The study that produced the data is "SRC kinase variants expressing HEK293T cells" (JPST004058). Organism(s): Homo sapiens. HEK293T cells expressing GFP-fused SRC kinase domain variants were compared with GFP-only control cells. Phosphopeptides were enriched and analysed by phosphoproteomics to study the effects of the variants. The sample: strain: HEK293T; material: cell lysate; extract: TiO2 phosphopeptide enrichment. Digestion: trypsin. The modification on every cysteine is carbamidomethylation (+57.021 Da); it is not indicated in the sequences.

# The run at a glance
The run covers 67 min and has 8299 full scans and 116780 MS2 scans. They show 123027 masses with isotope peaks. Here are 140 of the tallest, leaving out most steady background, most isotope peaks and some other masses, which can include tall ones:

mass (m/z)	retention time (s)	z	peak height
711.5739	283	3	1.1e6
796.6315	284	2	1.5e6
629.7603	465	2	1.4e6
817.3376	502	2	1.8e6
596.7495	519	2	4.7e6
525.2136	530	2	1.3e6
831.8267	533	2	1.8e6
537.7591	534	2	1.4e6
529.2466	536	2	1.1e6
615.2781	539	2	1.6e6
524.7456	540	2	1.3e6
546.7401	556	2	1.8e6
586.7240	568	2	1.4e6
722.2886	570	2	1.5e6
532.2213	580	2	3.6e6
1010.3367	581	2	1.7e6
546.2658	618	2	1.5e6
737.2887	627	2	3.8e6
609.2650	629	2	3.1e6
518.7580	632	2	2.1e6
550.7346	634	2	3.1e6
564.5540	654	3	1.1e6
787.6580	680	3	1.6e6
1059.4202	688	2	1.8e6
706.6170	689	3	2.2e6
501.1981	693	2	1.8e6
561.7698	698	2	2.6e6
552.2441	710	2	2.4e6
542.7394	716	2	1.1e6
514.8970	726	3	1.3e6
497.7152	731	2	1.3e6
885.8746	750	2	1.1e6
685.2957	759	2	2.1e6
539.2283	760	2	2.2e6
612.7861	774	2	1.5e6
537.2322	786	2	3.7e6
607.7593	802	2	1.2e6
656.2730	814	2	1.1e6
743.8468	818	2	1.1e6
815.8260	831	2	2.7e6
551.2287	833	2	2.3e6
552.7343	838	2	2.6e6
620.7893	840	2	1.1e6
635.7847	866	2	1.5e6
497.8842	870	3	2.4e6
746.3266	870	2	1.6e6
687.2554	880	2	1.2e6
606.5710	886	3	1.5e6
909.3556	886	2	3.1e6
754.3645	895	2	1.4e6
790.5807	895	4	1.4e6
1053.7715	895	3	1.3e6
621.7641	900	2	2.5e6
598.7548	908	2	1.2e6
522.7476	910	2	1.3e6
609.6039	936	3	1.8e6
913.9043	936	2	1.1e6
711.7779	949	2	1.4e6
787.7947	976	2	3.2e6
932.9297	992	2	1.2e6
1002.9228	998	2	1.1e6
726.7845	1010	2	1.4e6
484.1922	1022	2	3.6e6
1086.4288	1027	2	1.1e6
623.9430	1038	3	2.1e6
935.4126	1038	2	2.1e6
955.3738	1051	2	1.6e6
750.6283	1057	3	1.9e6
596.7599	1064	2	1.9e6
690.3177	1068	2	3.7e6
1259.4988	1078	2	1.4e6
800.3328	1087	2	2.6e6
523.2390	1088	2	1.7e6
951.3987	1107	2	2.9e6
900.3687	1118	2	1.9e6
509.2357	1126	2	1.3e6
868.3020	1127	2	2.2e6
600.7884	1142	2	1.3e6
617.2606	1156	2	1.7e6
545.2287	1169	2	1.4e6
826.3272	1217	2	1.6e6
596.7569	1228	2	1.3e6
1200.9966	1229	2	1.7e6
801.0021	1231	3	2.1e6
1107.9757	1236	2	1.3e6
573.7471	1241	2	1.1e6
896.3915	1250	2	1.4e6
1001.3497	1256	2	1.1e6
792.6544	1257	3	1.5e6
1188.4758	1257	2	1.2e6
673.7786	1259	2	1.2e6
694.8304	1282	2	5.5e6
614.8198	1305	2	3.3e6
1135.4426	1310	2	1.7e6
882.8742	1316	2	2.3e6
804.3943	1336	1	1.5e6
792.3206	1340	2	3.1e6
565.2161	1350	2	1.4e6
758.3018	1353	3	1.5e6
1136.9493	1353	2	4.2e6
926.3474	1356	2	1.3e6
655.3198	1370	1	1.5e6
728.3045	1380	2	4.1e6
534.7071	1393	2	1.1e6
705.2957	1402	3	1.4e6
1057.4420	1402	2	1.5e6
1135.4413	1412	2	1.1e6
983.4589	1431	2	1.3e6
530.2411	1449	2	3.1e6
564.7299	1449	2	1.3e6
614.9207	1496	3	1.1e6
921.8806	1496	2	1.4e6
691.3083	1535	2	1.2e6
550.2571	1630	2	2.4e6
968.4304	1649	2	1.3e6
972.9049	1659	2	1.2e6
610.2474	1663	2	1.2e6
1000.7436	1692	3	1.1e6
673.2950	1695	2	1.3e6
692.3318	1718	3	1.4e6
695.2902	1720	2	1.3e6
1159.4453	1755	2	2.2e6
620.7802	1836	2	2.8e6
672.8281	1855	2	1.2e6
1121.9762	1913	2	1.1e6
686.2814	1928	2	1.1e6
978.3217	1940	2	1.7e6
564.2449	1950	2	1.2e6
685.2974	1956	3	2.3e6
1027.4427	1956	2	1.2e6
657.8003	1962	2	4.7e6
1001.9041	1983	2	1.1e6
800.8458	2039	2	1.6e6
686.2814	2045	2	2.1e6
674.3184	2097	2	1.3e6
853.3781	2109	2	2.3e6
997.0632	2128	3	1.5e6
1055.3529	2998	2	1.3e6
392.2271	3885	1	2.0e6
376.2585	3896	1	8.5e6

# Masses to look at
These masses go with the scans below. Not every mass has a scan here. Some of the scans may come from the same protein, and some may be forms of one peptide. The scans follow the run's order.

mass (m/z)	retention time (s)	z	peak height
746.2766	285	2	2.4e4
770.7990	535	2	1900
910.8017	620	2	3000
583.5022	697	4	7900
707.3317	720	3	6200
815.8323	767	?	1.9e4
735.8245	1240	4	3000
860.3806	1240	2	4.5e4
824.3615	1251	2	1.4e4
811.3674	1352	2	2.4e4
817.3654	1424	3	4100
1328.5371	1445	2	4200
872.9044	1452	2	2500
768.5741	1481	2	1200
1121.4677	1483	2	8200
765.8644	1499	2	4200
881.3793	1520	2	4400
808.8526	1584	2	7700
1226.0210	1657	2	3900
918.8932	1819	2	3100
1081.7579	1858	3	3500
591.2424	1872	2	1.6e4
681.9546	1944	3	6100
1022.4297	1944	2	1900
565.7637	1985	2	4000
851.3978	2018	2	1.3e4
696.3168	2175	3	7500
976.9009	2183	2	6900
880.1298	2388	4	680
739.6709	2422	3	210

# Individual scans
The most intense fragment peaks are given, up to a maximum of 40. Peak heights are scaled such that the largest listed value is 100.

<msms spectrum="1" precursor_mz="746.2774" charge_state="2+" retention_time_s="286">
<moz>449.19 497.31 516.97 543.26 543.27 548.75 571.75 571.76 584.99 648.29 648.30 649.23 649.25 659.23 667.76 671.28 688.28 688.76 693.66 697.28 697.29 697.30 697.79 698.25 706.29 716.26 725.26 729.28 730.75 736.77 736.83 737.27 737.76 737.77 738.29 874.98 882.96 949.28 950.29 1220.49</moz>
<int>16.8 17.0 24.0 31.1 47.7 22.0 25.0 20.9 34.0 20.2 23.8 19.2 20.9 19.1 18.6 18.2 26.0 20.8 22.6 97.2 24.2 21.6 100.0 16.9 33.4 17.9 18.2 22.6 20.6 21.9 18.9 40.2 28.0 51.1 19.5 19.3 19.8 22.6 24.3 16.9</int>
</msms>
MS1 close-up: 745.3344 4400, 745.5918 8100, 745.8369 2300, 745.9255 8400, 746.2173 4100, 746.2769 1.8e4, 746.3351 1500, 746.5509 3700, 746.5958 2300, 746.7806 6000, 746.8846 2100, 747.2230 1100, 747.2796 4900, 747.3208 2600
Annotated peaks:
- 649.23: y5+
- 949.28: y7+
- 543.27: b4+
- 659.23: b10++
- 697.28: precursor-H3PO4++
- 737.27: precursor-H2O++
- 737.76: precursor-NH3++
- 697.79: precursor-H3PO4++ isotope
- 737.77: precursor-H2O++ isotope
- 950.29: y7+ isotope
Suggested sequence: RDRDGY[+79.9663]SY[+79.9663]GSR (confidence 0.40); or RDRDGY[+79.9663]SYGS[+79.9663]R (confidence 0.15); or RDRDGYSY[+79.9663]GS[+79.9663]R (confidence 0.10); or RDRDGYS[+79.9663]Y[+79.9663]GSR (confidence 0.10)
Protein: Serine/arginine-rich splicing factor 6 (SRSF6, Q13247), if the peptide is right

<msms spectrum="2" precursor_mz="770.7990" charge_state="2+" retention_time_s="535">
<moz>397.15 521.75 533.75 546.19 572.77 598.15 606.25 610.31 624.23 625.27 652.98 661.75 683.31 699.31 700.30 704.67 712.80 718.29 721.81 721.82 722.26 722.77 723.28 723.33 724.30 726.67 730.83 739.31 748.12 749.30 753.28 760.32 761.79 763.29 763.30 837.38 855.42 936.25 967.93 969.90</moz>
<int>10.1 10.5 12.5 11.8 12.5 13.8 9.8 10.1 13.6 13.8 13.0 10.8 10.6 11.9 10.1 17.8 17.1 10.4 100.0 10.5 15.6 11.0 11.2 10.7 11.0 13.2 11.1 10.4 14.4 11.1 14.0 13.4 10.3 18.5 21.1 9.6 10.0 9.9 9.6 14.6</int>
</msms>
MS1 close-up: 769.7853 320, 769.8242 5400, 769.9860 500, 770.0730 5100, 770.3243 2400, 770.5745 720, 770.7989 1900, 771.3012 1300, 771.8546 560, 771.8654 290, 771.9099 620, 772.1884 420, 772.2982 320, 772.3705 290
Annotated peaks:
- 855.42: y7+
- 837.38: y7-H2O+
- 721.81: precursor-H3PO4++
- 761.79: precursor-H2O++
Suggested sequence: ACESAS[+79.9663]HDNQSVR (confidence 0.35); or ACES[+79.9663]ASHDNQSVR (confidence 0.15); or ACESASHDNQS[+79.9663]VR (confidence 0.10)
Protein: tRNA methyltransferase 10 homolog A (TRMT10A, Q8TBZ6), if the peptide is right

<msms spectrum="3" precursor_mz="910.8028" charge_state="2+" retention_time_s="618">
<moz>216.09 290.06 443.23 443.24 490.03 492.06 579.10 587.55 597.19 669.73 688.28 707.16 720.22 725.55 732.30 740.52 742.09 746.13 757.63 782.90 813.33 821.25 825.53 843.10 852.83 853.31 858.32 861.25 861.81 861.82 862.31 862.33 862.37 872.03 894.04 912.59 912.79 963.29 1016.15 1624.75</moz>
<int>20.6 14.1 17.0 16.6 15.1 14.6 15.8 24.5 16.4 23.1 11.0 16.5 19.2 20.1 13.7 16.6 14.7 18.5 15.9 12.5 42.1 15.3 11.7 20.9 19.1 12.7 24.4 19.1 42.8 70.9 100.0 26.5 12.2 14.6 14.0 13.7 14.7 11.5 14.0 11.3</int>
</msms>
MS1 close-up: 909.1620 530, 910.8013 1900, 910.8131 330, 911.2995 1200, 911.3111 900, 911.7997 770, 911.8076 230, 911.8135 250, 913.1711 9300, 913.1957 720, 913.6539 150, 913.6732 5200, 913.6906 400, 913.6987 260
Annotated peaks:
- 443.23: y4+
- 858.32: y7+
- 963.29: b8+
- 861.81: precursor-H3PO4++
Suggested sequence: KAS[+79.9663]GS[+79.9663]ENEGDY[+79.9663]NPGR (confidence 0.35)
Protein: DNA topoisomerase 2-beta (TOP2B, Q02880), if the peptide is right

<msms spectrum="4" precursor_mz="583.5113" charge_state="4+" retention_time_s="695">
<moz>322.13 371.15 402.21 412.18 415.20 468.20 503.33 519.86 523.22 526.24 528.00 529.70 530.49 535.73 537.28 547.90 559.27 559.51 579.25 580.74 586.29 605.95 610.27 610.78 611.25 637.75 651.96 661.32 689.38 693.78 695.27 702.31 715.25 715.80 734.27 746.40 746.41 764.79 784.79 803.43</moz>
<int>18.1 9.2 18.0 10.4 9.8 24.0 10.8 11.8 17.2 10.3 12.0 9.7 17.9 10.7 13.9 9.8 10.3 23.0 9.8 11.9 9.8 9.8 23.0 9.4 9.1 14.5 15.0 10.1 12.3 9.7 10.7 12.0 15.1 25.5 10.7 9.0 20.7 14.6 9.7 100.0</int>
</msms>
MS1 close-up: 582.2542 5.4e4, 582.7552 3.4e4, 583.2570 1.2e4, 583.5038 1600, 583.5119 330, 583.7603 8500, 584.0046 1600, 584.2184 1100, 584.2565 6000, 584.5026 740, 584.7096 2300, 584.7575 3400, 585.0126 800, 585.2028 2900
Annotated peaks:
- 689.38: y6+
- 746.40: y7+
- 803.43: y8+
- 402.21: y8++
- 537.28: y12++
- 523.22: b10-H3PO4++
Suggested sequence: GGS[+79.9663]PHHSDCKNGGGVGGGELDKK with an M+1 precursor (confidence 0.40); or GGSPHHS[+79.9663]DCKN[+0.9840]GGGVGGGELDKK (confidence 0.35); or GGSPHHS[+79.9663]DCKNGGGVGGGELDKK with an M+1 precursor (confidence 0.15)
Protein: Zinc finger protein 703 (ZNF703, Q9H7S9)

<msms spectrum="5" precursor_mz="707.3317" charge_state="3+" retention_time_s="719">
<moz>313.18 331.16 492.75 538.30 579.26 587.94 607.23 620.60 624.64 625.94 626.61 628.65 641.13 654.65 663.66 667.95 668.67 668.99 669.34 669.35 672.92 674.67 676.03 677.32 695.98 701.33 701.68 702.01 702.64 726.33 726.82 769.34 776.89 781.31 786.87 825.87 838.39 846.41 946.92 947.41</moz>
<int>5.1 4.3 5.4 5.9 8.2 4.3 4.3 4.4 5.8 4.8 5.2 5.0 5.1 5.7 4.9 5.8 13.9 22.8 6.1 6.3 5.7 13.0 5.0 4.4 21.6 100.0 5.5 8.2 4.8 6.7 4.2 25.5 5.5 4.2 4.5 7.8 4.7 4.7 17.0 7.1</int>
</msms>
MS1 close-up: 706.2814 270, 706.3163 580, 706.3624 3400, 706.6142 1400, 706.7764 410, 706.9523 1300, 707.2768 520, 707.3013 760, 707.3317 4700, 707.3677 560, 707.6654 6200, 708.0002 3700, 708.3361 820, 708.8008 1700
Annotated peaks:
- 769.34: y14++
- 825.87: y15++
- 946.92: y17++
- 313.18: y3-H2O+
- 776.89: y15-H3PO4++
- 846.41: b16-H3PO4++
- 674.67: precursor-H3PO4+++
- 701.33: precursor-H2O+++
Suggested sequence: QVNQISGAHNTSDKQT[+79.9663]PSK (confidence 0.25); or QVNQISGAHNTSDKQTPS[+79.9663]K (confidence 0.15); or QVNQISGAHNTS[+79.9663]DKQTPSK (confidence 0.10); or QVNQIS[+79.9663]GAHNTSDKQTPSK (confidence 0.05)
Protein: Denticleless protein homolog (DTL, Q9NZJ0), if the peptide is right

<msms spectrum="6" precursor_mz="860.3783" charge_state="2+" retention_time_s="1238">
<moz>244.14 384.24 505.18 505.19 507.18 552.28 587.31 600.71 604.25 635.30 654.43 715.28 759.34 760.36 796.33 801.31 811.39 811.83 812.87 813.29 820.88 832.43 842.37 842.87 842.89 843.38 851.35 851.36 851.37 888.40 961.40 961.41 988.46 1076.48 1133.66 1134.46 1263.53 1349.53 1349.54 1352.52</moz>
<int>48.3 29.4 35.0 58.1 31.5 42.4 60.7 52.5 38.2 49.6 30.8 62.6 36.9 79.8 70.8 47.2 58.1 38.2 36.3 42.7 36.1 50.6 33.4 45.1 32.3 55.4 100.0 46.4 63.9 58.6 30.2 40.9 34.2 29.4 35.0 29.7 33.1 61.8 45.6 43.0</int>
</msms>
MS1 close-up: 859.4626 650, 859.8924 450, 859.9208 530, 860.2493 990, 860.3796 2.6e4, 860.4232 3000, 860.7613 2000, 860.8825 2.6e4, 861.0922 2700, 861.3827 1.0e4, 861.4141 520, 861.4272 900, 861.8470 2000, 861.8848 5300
Annotated peaks:
- 505.18: y3+
- 604.25: y4+
- 961.40: y7+
- 1349.53: y11+
- 796.33: y13++
- 587.31: b5+
- 759.34: b7+
- 888.40: b8+
- 244.14: y2-H2O+
- 715.28: y5-H2O+
- 811.39: precursor-H3PO4++
- 851.37: precursor-H2O++
Suggested sequence: KEISEGDEVEVY[+79.9663]SR (confidence 0.95)
Protein: RNA-binding protein FXR1 (FXR1, P51114)

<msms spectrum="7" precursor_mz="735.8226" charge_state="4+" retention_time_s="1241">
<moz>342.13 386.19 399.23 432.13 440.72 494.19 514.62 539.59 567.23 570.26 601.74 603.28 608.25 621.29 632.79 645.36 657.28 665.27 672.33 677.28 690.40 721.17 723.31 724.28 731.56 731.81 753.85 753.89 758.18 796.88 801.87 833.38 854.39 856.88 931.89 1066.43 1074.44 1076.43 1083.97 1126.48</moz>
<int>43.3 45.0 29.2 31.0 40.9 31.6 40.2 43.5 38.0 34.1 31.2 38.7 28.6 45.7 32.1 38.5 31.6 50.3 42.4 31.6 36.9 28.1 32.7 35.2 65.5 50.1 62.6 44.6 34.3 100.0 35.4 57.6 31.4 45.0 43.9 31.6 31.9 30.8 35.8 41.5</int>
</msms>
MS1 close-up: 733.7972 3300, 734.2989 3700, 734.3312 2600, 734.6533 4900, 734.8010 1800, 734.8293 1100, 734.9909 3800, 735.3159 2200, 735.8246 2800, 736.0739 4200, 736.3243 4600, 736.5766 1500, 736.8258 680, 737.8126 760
Annotated peaks:
- 796.88: y14++
- 603.28: y16+++
- 1126.48: y20++
- 1076.43: b9+
- 567.23: b10++
- 1074.44: y19-NH3++
- 731.56: precursor-NH3++++
- 731.81: precursor-NH3++++ isotope
Suggested sequence: RGPNYTSGY[+79.9663]GTNSELSNPSETESERK (confidence 0.45); or RGPNY[+79.9663]TSGYGTNSELSNPSETESERK (confidence 0.15)
Protein: RNA-binding protein FXR1 (FXR1, P51114), if the peptide is right

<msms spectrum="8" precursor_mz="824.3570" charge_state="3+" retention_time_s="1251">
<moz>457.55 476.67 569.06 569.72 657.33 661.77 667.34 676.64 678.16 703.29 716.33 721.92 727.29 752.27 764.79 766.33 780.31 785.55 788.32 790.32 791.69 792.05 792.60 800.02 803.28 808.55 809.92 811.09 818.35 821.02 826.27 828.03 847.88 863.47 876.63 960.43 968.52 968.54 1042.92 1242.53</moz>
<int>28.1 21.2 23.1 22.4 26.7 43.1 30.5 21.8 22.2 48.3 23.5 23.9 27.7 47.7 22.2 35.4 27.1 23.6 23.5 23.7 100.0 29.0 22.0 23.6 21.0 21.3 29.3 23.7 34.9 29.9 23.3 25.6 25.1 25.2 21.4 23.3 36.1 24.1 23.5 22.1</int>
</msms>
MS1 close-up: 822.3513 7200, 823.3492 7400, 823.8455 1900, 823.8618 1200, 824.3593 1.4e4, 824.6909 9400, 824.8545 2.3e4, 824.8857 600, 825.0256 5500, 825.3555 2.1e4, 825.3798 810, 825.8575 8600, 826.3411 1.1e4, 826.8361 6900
Annotated peaks:
- 657.33: y6+
- 968.52: y9+
- 661.77: b12++
- 752.27: b13++
- 667.34: y13-H3PO4++
- 703.29: b13-H3PO4++
- 791.69: precursor-H3PO4+++
- 818.35: precursor-H2O+++
Suggested sequence: SS[+79.9663]PVNNHHSPGQT[+79.9663]PTLGQPEAR (confidence 0.25); or SSPVNNHHS[+79.9663]PGQT[+79.9663]PTLGQPEAR (confidence 0.20); or S[+79.9663]SPVNNHHSPGQT[+79.9663]PTLGQPEAR (confidence 0.10)
Protein: Centrosomal protein of 170 kDa (CEP170, Q5SW79) (or a close relative), if the peptide is right

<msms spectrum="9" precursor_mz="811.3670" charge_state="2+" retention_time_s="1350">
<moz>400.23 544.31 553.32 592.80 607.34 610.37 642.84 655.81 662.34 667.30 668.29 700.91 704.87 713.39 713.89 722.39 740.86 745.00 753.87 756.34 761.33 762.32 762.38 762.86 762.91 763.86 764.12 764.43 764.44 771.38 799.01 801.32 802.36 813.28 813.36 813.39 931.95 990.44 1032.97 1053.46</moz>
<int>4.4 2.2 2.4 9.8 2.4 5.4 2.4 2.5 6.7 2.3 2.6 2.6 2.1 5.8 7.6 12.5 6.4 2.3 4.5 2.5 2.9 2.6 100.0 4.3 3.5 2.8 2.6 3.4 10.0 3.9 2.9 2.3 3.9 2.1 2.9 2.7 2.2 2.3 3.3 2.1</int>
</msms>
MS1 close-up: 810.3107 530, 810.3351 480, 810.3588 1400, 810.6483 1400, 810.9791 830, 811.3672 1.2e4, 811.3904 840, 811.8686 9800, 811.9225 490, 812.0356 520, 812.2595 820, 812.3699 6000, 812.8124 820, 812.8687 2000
Annotated peaks:
- 400.23: y4+
- 610.37: y6+
- 764.44: y8+
- 592.80: y11++
- 667.30: y12-H2O++
- 762.38: precursor-H3PO4++
- 802.36: precursor-H2O++
Suggested sequence: AAAGS[+79.9663]PRS[+79.9663]PGPLPGAR (confidence 0.90)
Protein: Insulin gene enhancer protein ISL-2 (ISL2, Q96A47)

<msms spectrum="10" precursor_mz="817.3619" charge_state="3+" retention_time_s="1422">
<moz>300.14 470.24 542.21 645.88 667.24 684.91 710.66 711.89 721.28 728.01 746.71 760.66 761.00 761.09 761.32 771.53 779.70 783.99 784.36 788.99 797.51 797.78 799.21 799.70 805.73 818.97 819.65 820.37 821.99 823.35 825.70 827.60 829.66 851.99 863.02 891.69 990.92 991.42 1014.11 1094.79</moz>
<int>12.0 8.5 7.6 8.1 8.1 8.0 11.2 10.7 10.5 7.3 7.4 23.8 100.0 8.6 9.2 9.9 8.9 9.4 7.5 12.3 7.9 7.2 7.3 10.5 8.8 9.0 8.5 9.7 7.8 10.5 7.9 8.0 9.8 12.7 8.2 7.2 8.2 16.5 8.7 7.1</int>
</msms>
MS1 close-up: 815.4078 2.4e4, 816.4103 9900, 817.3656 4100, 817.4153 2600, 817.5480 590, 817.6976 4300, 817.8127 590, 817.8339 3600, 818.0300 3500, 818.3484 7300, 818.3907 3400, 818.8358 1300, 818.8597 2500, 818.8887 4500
Annotated peaks:
- 990.92: y19++
- 760.66: y22+++
- 470.24: b5+
- 991.42: y19++ isotope
Suggested sequence: AVPMAPAPAS[+79.9663]PGSSNDSSARSQER (confidence 0.20); or AVPMAPAPASPGSSNDSSARS[+79.9663]QER (confidence 0.10); or AVPMAPAPASPGSSNDSS[+79.9663]ARSQER (confidence 0.10); or AVPMAPAPASPGSSNDS[+79.9663]SARSQER (confidence 0.10)
Protein: Microtubule-associated protein 1S (MAP1S, Q66K74), if the peptide is right

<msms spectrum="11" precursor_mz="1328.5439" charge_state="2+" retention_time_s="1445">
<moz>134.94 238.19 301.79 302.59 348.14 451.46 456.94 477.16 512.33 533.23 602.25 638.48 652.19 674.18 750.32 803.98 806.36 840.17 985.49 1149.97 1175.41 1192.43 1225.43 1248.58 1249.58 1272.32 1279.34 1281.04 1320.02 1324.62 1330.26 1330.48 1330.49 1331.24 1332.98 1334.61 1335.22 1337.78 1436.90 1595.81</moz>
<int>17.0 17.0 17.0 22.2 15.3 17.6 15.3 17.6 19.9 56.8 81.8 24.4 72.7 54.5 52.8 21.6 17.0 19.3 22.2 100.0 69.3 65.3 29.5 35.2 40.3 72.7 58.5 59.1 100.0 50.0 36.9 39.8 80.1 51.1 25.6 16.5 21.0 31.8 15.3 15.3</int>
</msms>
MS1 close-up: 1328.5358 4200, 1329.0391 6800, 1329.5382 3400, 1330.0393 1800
Annotated peaks:
- 750.32: y6+
- 1248.58: y11+
- 533.23: b5+
- 1192.43: b11+
- 602.25: b6-H2O+
- 1175.41: b11-NH3+
- 1320.02: precursor-NH3++
- 1249.58: y11+ isotope
Suggested sequence: GPNYTSGY[+79.9663]GTNSELSNPSETESER (confidence 0.30); or GPNY[+79.9663]TSGYGTNSELSNPSETESER (confidence 0.10); or GPNYTS[+79.9663]GYGTNSELSNPSETESER (confidence 0.05)
Protein: RNA-binding protein FXR1 (FXR1, P51114), if the peptide is right

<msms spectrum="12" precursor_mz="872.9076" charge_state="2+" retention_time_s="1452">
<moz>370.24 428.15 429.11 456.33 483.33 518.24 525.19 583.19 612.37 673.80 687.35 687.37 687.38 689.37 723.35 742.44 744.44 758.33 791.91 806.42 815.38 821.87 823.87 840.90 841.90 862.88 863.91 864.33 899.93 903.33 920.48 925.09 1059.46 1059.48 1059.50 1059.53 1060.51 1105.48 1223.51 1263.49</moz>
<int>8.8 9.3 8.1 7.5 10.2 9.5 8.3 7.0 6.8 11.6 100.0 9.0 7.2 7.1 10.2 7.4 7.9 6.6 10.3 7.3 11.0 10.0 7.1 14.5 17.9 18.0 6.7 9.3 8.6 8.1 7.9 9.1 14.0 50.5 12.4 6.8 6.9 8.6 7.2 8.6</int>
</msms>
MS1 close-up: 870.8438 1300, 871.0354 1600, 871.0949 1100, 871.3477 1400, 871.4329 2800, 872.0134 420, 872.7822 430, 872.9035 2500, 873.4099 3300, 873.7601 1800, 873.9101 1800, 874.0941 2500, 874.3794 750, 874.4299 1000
Annotated peaks:
- 903.33: y7+
- 370.24: b3+
- 483.33: b4+
- 612.37: b5+
- 518.24: y9-H3PO4++
- 840.90: precursor-CH4SO++
- 863.91: precursor-H2O++
Suggested sequence: KLQLEETM[+15.9949]PS[+79.9663]PYGR (confidence 0.75); or KLQLEETM[+15.9949]PSPY[+79.9663]GR (confidence 0.10); or KLQLEET[+79.9663]M[+15.9949]PSPYGR (confidence 0.05)
Protein: DNA topoisomerase 2-beta (TOP2B, Q02880)

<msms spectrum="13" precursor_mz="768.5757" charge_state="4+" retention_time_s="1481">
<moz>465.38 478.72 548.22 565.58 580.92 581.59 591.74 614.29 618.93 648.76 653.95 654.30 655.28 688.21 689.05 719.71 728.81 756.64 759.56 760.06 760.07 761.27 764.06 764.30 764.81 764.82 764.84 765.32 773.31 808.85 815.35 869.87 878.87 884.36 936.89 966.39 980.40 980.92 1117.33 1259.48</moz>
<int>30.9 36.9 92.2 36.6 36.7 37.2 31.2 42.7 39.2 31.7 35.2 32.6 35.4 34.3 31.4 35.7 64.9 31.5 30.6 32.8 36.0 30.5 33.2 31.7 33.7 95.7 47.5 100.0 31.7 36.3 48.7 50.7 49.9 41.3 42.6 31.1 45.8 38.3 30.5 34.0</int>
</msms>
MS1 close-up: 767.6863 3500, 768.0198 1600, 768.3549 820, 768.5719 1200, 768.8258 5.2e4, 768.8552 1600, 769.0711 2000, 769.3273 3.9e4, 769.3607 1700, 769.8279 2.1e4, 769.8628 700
Annotated peaks:
- 614.29: y5+
- 728.81: y13++
- 878.87: y16++
- 654.30: b5+
- 966.39: b26+++
- 869.87: y16-H2O++
- 764.06: precursor-H2O++++
- 764.30: precursor-NH3++++
Suggested sequence: PY[+79.9663]SLLDNTESDQTADTDASESHHSTNR (confidence 0.35)
Protein: RNA-binding protein FXR1 (FXR1, P51114), if the peptide is right

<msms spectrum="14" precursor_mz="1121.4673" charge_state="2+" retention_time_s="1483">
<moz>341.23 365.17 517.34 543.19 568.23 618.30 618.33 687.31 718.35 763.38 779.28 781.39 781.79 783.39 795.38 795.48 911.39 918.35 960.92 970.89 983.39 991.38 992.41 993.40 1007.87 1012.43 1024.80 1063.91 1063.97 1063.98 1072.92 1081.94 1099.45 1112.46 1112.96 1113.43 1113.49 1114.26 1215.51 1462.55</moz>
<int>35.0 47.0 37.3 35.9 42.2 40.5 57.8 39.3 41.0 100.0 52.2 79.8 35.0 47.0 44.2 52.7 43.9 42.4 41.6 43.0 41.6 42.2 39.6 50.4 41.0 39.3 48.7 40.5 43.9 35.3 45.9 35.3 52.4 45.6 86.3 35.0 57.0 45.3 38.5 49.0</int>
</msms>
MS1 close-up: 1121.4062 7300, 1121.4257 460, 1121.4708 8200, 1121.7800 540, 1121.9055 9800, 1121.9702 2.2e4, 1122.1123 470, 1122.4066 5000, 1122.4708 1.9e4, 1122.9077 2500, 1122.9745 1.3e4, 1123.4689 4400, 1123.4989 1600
Annotated peaks:
- 991.38: y16++
- 618.33: b5+
- 781.39: b6+
- 918.35: y15-H2O++
- 763.38: b6-H2O+
- 1112.46: precursor-H2O++
- 1112.96: precursor-NH3++
Suggested sequence: FIQQTYPSGGEEQAQY[+79.9663]CR (confidence 0.45); or FIQQTYPS[+79.9663]GGEEQAQYCR (confidence 0.15)
Protein: Programmed cell death 6-interacting protein (PDCD6IP, Q8WUM4), if the peptide is right

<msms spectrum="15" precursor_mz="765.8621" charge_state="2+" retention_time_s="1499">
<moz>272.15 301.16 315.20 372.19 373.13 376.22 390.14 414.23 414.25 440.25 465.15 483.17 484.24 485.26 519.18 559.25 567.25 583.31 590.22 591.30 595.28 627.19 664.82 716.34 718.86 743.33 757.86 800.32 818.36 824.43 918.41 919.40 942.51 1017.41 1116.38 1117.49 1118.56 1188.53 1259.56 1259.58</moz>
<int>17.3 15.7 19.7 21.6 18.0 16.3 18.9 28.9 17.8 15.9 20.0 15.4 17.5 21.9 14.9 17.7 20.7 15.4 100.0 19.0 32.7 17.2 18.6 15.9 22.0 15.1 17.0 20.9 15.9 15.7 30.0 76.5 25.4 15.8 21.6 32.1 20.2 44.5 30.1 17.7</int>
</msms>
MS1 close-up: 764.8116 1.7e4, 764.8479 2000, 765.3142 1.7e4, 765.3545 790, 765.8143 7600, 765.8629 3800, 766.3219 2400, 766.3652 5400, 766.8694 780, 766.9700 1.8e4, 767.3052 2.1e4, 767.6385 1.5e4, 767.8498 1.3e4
Annotated peaks:
- 390.14: y2+
- 519.18: y3+
- 590.22: y4+
- 918.41: y7+
- 1117.49: y9+
- 559.25: y9++
- 1188.53: y10+
- 1259.56: y11+
- 414.23: b5+
- 485.26: b6+
- 800.32: y6-NH3+
- 824.43: b9-H2O+
- 372.19: int(AAQT)
Suggested sequence: SALAAAQTQVAEY[+79.9663]K (confidence 0.99)
Protein: Golgi integral membrane protein 4 (GOLIM4, O00461)

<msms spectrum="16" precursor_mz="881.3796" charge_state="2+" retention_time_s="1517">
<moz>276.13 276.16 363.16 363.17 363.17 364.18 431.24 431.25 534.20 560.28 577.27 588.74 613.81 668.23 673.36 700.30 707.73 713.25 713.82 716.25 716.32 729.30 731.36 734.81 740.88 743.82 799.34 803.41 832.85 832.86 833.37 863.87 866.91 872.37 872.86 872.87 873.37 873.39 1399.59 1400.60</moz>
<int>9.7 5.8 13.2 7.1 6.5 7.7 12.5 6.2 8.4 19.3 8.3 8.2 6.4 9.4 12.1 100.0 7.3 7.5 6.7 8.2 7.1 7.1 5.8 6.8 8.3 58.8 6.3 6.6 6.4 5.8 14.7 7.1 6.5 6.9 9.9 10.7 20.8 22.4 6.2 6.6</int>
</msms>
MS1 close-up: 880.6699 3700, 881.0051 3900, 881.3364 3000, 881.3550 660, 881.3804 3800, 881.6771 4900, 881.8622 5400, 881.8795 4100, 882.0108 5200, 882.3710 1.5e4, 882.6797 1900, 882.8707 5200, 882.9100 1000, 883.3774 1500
Annotated peaks:
- 431.24: y3+
- 560.28: y4+
- 673.36: y5+
- 1399.59: y10+
- 700.30: y10++
- 743.82: y11++
- 276.13: b2+
- 363.17: b3+
- 734.81: y11-H2O++
- 799.34: y12-NH3++
- 872.37: precursor-H2O++
- 872.86: precursor-NH3++
- 872.87: precursor-H2O++ isotope
- 873.37: precursor-H2O++ 2nd isotope
- 1400.60: y10+ isotope
Suggested sequence: FQSPY[+79.9663]EEQLEQQR (confidence 0.90)
Protein: Golgi integral membrane protein 4 (GOLIM4, O00461)

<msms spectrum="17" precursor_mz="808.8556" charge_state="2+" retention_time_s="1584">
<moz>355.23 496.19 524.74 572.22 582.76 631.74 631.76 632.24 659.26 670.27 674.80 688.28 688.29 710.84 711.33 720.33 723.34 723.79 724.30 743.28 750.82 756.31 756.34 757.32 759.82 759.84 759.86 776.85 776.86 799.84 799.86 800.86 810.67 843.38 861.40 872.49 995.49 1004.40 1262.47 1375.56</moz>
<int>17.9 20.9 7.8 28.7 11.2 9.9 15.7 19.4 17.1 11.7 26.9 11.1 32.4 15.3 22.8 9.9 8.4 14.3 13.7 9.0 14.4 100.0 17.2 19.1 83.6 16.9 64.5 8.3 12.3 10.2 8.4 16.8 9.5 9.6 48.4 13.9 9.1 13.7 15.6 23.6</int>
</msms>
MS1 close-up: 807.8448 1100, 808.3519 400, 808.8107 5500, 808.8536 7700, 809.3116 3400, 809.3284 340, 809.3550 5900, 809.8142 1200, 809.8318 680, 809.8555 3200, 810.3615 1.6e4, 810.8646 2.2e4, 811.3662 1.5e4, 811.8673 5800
Annotated peaks:
- 572.22: y4+
- 659.26: y5+
- 756.31: y6+
- 1004.40: y8+
- 1262.47: y10+
- 631.74: y10++
- 1375.56: y11+
- 688.29: y11++
- 355.23: b3+
- 861.40: b7+
- 843.38: b7-H2O+
- 776.86: precursor-CH4SO++
- 799.86: precursor-H2O++
Suggested sequence: LQLEETM[+15.9949]PSPY[+79.9663]GR (confidence 0.98)
Protein: DNA topoisomerase 2-beta (TOP2B, Q02880)

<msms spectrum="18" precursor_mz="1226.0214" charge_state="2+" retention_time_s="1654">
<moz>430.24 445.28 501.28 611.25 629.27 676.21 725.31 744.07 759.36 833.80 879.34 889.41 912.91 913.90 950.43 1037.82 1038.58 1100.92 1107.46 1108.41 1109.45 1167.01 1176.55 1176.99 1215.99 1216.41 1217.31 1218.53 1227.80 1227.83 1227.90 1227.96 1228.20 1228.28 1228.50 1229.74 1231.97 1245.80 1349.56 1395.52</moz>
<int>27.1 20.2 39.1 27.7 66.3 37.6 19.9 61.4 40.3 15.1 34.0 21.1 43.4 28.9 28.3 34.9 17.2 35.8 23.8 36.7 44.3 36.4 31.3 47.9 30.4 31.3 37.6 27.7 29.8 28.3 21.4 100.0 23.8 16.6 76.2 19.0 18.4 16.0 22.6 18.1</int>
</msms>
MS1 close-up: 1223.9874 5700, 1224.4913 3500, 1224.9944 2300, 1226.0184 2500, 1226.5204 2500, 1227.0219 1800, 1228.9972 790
Annotated peaks:
- 430.24: y4+
- 501.28: y5+
- 759.36: y7+
- 725.31: b7+
- 950.43: b9+
Suggested sequence: GPEESQPPQLY[+79.9663]AADEEEAPGTR (confidence 0.55)
Protein: Exosome complex component MTR3 (EXOSC6, Q5RKV6), if the peptide is right

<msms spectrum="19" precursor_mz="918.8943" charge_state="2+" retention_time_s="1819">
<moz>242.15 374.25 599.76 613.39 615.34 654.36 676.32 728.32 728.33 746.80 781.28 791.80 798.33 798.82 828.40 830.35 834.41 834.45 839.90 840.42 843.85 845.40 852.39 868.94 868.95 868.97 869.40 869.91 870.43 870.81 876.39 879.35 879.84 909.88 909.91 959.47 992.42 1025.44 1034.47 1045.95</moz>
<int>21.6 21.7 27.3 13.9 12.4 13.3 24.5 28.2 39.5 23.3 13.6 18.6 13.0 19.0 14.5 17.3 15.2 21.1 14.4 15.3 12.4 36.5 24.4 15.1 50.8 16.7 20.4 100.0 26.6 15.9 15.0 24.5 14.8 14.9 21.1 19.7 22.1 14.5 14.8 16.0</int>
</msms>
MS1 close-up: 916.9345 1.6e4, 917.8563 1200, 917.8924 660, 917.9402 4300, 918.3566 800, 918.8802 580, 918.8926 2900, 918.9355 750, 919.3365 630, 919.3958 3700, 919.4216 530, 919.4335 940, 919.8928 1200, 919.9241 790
Annotated peaks:
- 728.33: y5+
- 798.33: y12++
- 242.15: b2+
- 845.40: b7+
- 1025.44: y8-H3PO4+
- 869.91: precursor-H3PO4++
- 909.88: precursor-H2O++
Suggested sequence: LQLEETMPS[+79.9663]PY[+79.9663]GRR (confidence 0.90)
Protein: DNA topoisomerase 2-beta (TOP2B, Q02880)

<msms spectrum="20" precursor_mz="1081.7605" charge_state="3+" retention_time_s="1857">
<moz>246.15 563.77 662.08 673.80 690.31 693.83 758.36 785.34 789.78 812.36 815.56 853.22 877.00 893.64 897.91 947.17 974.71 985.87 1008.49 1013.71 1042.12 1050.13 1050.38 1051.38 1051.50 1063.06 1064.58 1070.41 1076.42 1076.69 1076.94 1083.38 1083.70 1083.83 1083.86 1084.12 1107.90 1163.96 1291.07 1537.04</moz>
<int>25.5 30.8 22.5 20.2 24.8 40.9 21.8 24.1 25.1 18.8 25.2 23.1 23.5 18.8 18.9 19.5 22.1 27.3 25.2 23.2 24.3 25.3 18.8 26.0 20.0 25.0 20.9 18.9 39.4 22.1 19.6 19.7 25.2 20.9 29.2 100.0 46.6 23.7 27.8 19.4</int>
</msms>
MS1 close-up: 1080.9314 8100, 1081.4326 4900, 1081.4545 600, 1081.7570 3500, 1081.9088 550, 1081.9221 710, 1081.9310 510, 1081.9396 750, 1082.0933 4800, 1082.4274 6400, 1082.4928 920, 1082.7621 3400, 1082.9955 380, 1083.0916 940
Annotated peaks:
- 246.15: y2+
- 1163.96: b20-H2O++
Suggested sequence: DNDDDQSDKGTY[+79.9663]TIELENPNS[+79.9663]EEVEAR (confidence 0.20); or DNDDDQS[+79.9663]DKGTY[+79.9663]TIELENPNSEEVEAR (confidence 0.10); or DNDDDQS[+79.9663]DKGTYTIELENPNS[+79.9663]EEVEAR (confidence 0.10)
Protein: Centrosomal protein of 170 kDa (CEP170, Q5SW79), if the peptide is right

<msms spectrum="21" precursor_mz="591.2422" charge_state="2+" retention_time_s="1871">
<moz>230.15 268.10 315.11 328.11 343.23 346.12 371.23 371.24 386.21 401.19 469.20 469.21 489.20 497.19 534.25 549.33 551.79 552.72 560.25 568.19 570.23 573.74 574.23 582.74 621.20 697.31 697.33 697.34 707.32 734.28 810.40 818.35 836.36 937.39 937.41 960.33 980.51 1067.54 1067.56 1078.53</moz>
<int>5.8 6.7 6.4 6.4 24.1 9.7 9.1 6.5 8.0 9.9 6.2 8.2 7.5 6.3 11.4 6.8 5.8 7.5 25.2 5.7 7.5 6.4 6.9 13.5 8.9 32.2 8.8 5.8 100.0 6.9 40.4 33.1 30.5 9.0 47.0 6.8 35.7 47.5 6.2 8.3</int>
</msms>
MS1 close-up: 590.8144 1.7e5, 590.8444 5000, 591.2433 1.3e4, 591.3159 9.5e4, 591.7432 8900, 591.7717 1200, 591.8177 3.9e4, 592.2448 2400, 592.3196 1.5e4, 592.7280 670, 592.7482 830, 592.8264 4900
Annotated peaks:
- 560.25: y4+
- 707.32: y5+
- 836.36: y6+
- 937.41: y7+
- 469.21: y7++
- 346.12: b3+
- 818.35: y6-H2O+
- 960.33: b7-H2O+
- 621.20: int(TEFY[+79.9663])
Suggested sequence: DETEFY[+79.9663]LGK (confidence 0.99)
Protein: Large ribosomal subunit protein eL33 (RPL35A, P18077)
Probably co-isolated: ISGLIYEETR (2+, m/z 590.81): b4+ 371.23, y4+ 534.25, y5+ 697.31, y6+ 810.40, y8+ 980.51, y9+ 1067.54

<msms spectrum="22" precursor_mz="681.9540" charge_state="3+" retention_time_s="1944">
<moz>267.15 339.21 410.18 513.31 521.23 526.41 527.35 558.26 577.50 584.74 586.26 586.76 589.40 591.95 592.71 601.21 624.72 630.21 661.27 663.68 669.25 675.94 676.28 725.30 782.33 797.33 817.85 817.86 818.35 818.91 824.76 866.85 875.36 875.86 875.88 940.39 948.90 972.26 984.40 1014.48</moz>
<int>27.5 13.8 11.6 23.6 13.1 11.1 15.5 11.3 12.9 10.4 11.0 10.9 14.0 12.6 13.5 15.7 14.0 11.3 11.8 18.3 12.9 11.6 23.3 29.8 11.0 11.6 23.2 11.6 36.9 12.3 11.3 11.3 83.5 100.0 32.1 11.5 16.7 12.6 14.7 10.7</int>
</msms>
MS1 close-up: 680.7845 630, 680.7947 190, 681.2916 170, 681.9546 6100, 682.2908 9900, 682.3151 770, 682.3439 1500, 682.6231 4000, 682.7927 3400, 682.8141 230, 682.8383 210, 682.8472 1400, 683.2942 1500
Annotated peaks:
- 513.31: y5+
- 586.26: y10++
- 725.30: y12++
- 782.33: y13++
- 817.85: y14++
- 875.36: y15++
- 948.90: y16++
- 866.85: y15-NH3++
- 940.39: y16-NH3++
- 521.23: b9-NH3++
- 267.15: a2+
- 675.94: precursor-H2O+++
- 676.28: precursor-NH3+++
- 818.35: y14++ isotope
- 875.86: y15++ isotope
Suggested sequence: FFDANYDGKDY[+79.9663]DPVAAR (confidence 0.85); or FFDANY[+79.9663]DGKDYDPVAAR (confidence 0.05)
Protein: Microtubule-associated protein RP/EB family member 1 (MAPRE1, Q15691)

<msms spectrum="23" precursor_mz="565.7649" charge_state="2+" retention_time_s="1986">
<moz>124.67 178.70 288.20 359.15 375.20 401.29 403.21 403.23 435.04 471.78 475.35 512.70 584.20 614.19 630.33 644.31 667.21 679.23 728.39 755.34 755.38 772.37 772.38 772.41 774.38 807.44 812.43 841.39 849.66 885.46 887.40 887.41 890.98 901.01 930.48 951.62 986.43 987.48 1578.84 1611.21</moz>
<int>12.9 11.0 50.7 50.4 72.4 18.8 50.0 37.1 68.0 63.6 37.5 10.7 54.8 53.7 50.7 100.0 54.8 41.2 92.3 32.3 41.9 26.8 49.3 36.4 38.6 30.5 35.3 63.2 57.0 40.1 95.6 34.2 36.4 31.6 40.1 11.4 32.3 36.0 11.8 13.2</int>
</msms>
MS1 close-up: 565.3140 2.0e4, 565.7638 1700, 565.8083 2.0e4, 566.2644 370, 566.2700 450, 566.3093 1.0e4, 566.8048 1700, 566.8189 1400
Annotated peaks:
- 288.20: y2+
- 401.29: y3+
- 644.31: y4+
- 772.38: y5+
- 887.40: y6+
- 359.15: b4+
- 755.34: y5-NH3+
Suggested sequence: GSVDQY[+79.9663]LLR (confidence 0.99)
Protein: E3 ubiquitin-protein ligase RNF169 (RNF169, Q8NCN4)

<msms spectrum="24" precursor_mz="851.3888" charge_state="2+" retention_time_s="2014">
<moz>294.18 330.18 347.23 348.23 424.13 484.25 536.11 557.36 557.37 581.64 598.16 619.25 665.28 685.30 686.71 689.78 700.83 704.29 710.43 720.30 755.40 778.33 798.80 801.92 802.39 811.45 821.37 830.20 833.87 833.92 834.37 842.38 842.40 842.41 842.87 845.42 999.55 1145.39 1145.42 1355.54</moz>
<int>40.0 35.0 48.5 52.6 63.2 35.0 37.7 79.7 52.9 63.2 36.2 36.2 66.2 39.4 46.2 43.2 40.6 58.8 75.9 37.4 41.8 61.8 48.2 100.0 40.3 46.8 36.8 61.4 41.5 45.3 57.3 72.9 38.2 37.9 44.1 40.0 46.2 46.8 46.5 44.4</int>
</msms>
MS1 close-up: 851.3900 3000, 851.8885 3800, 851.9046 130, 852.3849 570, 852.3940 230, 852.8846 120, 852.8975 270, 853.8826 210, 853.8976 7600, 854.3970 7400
Annotated peaks:
- 347.23: y3+
- 557.36: y5+
- 1145.42: b8+
- 1355.54: b10+
- 778.33: b12++
- 802.39: precursor-H3PO4++
- 842.38: precursor-H2O++
- 842.87: precursor-NH3++
Suggested sequence: RSTY[+79.9663]NY[+79.9663]SLPITVK (confidence 0.60); or RSTYNY[+79.9663]S[+79.9663]LPITVK (confidence 0.15); or RS[+79.9663]TYNY[+79.9663]SLPITVK (confidence 0.05)
Protein: General transcription factor 3C polypeptide 5 (GTF3C5, Q9Y5Q8), if the peptide is right

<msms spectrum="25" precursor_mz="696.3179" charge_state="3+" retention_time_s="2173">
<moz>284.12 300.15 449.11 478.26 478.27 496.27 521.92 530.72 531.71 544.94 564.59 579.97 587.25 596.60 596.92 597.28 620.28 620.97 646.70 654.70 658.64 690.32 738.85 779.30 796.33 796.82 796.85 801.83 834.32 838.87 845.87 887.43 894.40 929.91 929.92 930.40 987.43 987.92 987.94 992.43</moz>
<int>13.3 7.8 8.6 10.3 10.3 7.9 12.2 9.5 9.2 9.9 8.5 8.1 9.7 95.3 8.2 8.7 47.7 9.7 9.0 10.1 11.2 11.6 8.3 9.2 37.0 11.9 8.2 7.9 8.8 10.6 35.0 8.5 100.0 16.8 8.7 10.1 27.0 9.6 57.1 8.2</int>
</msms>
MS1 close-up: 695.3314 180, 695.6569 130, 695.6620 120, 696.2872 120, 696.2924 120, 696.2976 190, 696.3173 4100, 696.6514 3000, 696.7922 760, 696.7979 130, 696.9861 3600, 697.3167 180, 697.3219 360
Annotated peaks:
- 796.33: y11++
- 845.87: y12++
- 894.40: y13++
- 596.60: y13+++
- 929.91: y14++
- 620.28: y14+++
- 987.43: y15++
- 300.15: b3+
- 496.27: b5+
- 478.27: b5-H2O+
- 690.32: precursor-H2O+++
- 987.94: y15++ isotope
Suggested sequence: LDAPVDY[+79.9663]FYRPETQHR (confidence 0.60); or LDAPVDYFY[+79.9663]RPETQHR (confidence 0.30)
Protein: General transcription factor 3C polypeptide 5 (GTF3C5, Q9Y5Q8)

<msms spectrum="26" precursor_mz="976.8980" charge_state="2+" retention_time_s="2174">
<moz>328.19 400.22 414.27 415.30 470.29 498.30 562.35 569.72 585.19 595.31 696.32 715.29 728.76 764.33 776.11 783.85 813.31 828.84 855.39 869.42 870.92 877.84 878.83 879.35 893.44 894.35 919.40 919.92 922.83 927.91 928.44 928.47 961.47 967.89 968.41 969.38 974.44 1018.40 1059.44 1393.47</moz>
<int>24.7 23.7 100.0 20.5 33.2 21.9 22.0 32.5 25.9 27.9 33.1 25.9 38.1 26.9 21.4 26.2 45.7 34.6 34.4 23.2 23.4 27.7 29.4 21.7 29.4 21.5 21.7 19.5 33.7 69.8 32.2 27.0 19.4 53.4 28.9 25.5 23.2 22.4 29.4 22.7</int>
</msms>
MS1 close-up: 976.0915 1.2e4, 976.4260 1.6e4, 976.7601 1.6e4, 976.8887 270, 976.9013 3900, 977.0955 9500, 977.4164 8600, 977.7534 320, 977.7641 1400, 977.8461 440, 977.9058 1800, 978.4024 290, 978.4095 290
Annotated peaks:
- 414.27: y4+
- 1059.44: y9+
- 813.31: y14++
- 877.84: y15++
- 498.30: b5+
- 894.35: b8+
- 961.47: y9-H3PO4+
- 764.33: y14-H3PO4++
- 828.84: y15-H3PO4++
- 595.31: b6-NH3+
- 927.91: precursor-H3PO4++
- 967.89: precursor-H2O++
Suggested sequence: VVEAVNS[+79.9663]DSDS[+79.9663]EFGIPK (confidence 0.65); or VVEAVNS[+79.9663]DS[+79.9663]DSEFGIPK (confidence 0.25)
Protein: DNA topoisomerase 2-beta (TOP2B, Q02880)

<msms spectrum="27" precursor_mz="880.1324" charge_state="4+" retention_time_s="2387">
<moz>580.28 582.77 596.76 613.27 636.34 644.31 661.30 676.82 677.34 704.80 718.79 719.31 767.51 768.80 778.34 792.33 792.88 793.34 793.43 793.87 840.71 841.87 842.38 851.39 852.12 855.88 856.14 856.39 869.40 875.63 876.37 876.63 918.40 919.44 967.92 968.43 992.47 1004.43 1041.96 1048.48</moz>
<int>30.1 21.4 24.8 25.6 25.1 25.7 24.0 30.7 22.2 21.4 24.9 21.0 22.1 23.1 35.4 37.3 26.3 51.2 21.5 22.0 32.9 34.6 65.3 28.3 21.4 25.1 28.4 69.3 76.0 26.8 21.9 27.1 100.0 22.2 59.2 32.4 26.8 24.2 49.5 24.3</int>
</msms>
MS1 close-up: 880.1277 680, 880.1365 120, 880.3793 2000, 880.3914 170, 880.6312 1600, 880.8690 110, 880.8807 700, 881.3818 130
Annotated peaks:
- 918.40: y16++
- 967.92: y17++
- 876.37: y23+++
- 596.76: b11++
- 718.79: b13++
- 792.33: b14++
- 841.87: b15++
- 968.43: b26+++
- 869.40: y16-H3PO4++
- 992.47: y18-H3PO4++
- 792.88: b15-H3PO4++
- 875.63: precursor-H2O++++
- 842.38: b15++ isotope
Suggested sequence: VKAS[+79.9663]PITNDGEDEFVPSDGLDKDEYTFS[+79.9663]PGK (confidence 0.40); or VKASPIT[+79.9663]NDGEDEFVPSDGLDKDEYTFS[+79.9663]PGK (confidence 0.05)
Protein: DNA topoisomerase 2-beta (TOP2B, Q02880), if the peptide is right

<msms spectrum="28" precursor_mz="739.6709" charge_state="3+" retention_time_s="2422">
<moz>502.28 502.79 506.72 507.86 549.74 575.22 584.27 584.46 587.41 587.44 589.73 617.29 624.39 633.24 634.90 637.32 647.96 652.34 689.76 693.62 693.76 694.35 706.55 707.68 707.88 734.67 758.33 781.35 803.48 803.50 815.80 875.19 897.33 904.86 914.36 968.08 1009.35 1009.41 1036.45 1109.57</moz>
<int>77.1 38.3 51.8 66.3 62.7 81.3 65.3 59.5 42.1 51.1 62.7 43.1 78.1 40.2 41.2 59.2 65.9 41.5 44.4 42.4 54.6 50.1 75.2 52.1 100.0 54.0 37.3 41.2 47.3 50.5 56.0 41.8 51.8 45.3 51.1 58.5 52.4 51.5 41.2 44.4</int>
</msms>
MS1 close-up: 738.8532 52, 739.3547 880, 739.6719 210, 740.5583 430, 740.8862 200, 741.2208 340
Annotated peaks:
- 587.41: y5+
- 803.50: y7+
- 897.33: b7+
- 815.80: b14++
- 502.28: y9-H2O++
- 652.34: y12-NH3++
- 549.74: b10-H3PO4++
- 589.73: b10-H2O++
- 633.24: b11-H2O++
- 914.36: b16-NH3++
Suggested sequence: ERSES[+79.9663]LDPDSSMDTTLILK (confidence 0.35); or ERS[+79.9663]ESLDPDSSMDTTLILK (confidence 0.20)
Protein: Centrosomal protein of 170 kDa (CEP170, Q5SW79), if the peptide is right

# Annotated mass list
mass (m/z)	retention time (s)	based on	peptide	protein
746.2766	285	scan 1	RDRDGY[+79.9663]SY[+79.9663]GSR (only a guess)	SRSF6, if the peptide is right
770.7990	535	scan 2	ACESAS[+79.9663]HDNQSVR (only a guess)	TRMT10A, if the peptide is right
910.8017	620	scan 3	KAS[+79.9663]GS[+79.9663]ENEGDY[+79.9663]NPGR (only a guess)	TOP2B, if the peptide is right
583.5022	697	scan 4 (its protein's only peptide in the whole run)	GGS[+79.9663]PHHSDCKNGGGVGGGELDKK with an M+1 precursor (modification uncertain)	ZNF703 (rests on one peptide)
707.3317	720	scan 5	QVNQISGAHNTSDKQT[+79.9663]PSK (only a guess)	DTL, if the peptide is right
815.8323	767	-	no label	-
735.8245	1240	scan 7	RGPNYTSGY[+79.9663]GTNSELSNPSETESERK (only a guess)	FXR1, if the peptide is right
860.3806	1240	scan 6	KEISEGDEVEVY[+79.9663]SR	FXR1
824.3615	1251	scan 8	SS[+79.9663]PVNNHHSPGQT[+79.9663]PTLGQPEAR (only a guess)	CEP170 (or a close relative), if the peptide is right
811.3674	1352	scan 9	AAAGS[+79.9663]PRS[+79.9663]PGPLPGAR	ISL2
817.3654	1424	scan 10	AVPMAPAPAS[+79.9663]PGSSNDSSARSQER (only a guess)	MAP1S, if the peptide is right
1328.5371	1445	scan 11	GPNYTSGY[+79.9663]GTNSELSNPSETESER (only a guess)	FXR1, if the peptide is right
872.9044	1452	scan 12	KLQLEETM[+15.9949]PS[+79.9663]PYGR (site uncertain)	TOP2B
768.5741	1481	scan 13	PY[+79.9663]SLLDNTESDQTADTDASESHHSTNR (only a guess)	FXR1, if the peptide is right
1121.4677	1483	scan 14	FIQQTYPSGGEEQAQY[+79.9663]CR (only a guess)	PDCD6IP, if the peptide is right
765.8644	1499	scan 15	SALAAAQTQVAEY[+79.9663]K	GOLIM4
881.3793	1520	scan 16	FQSPY[+79.9663]EEQLEQQR	GOLIM4
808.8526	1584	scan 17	LQLEETM[+15.9949]PSPY[+79.9663]GR	TOP2B
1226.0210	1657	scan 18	GPEESQPPQLY[+79.9663]AADEEEAPGTR (uncertain)	EXOSC6, if the peptide is right
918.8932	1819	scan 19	LQLEETMPS[+79.9663]PY[+79.9663]GRR	TOP2B
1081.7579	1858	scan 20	DNDDDQSDKGTY[+79.9663]TIELENPNS[+79.9663]EEVEAR (only a guess)	CEP170, if the peptide is right
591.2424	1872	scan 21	DETEFY[+79.9663]LGK	RPL35A
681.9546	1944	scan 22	FFDANYDGKDY[+79.9663]DPVAAR (site uncertain)	MAPRE1
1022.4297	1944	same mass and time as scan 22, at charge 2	FFDANYDGKDY[+79.9663]DPVAAR (site uncertain)	MAPRE1
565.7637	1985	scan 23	GSVDQY[+79.9663]LLR	RNF169
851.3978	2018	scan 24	RSTY[+79.9663]NY[+79.9663]SLPITVK (uncertain)	GTF3C5, if the peptide is right
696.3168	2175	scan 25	LDAPVDY[+79.9663]FYRPETQHR (site uncertain)	GTF3C5
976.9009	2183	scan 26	VVEAVNS[+79.9663]DSDS[+79.9663]EFGIPK (site uncertain)	TOP2B
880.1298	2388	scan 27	VKAS[+79.9663]PITNDGEDEFVPSDGLDKDEYTFS[+79.9663]PGK (only a guess)	TOP2B, if the peptide is right
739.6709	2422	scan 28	ERSES[+79.9663]LDPDSSMDTTLILK (only a guess)	CEP170, if the peptide is right

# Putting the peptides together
- Scans 12, 17, 19 and 26: 4 peptides of DNA topoisomerase 2-beta (TOP2B, Q02880). These scans cover residues 1227-1241 and 1516-1532 of its 1626 residues. Scans 3 and 27 may belong here too.
- Scans 15 and 16: 2 peptides of Golgi integral membrane protein 4 (GOLIM4, O00461). These scans cover residues 222-235 and 403-415 of its 696 residues.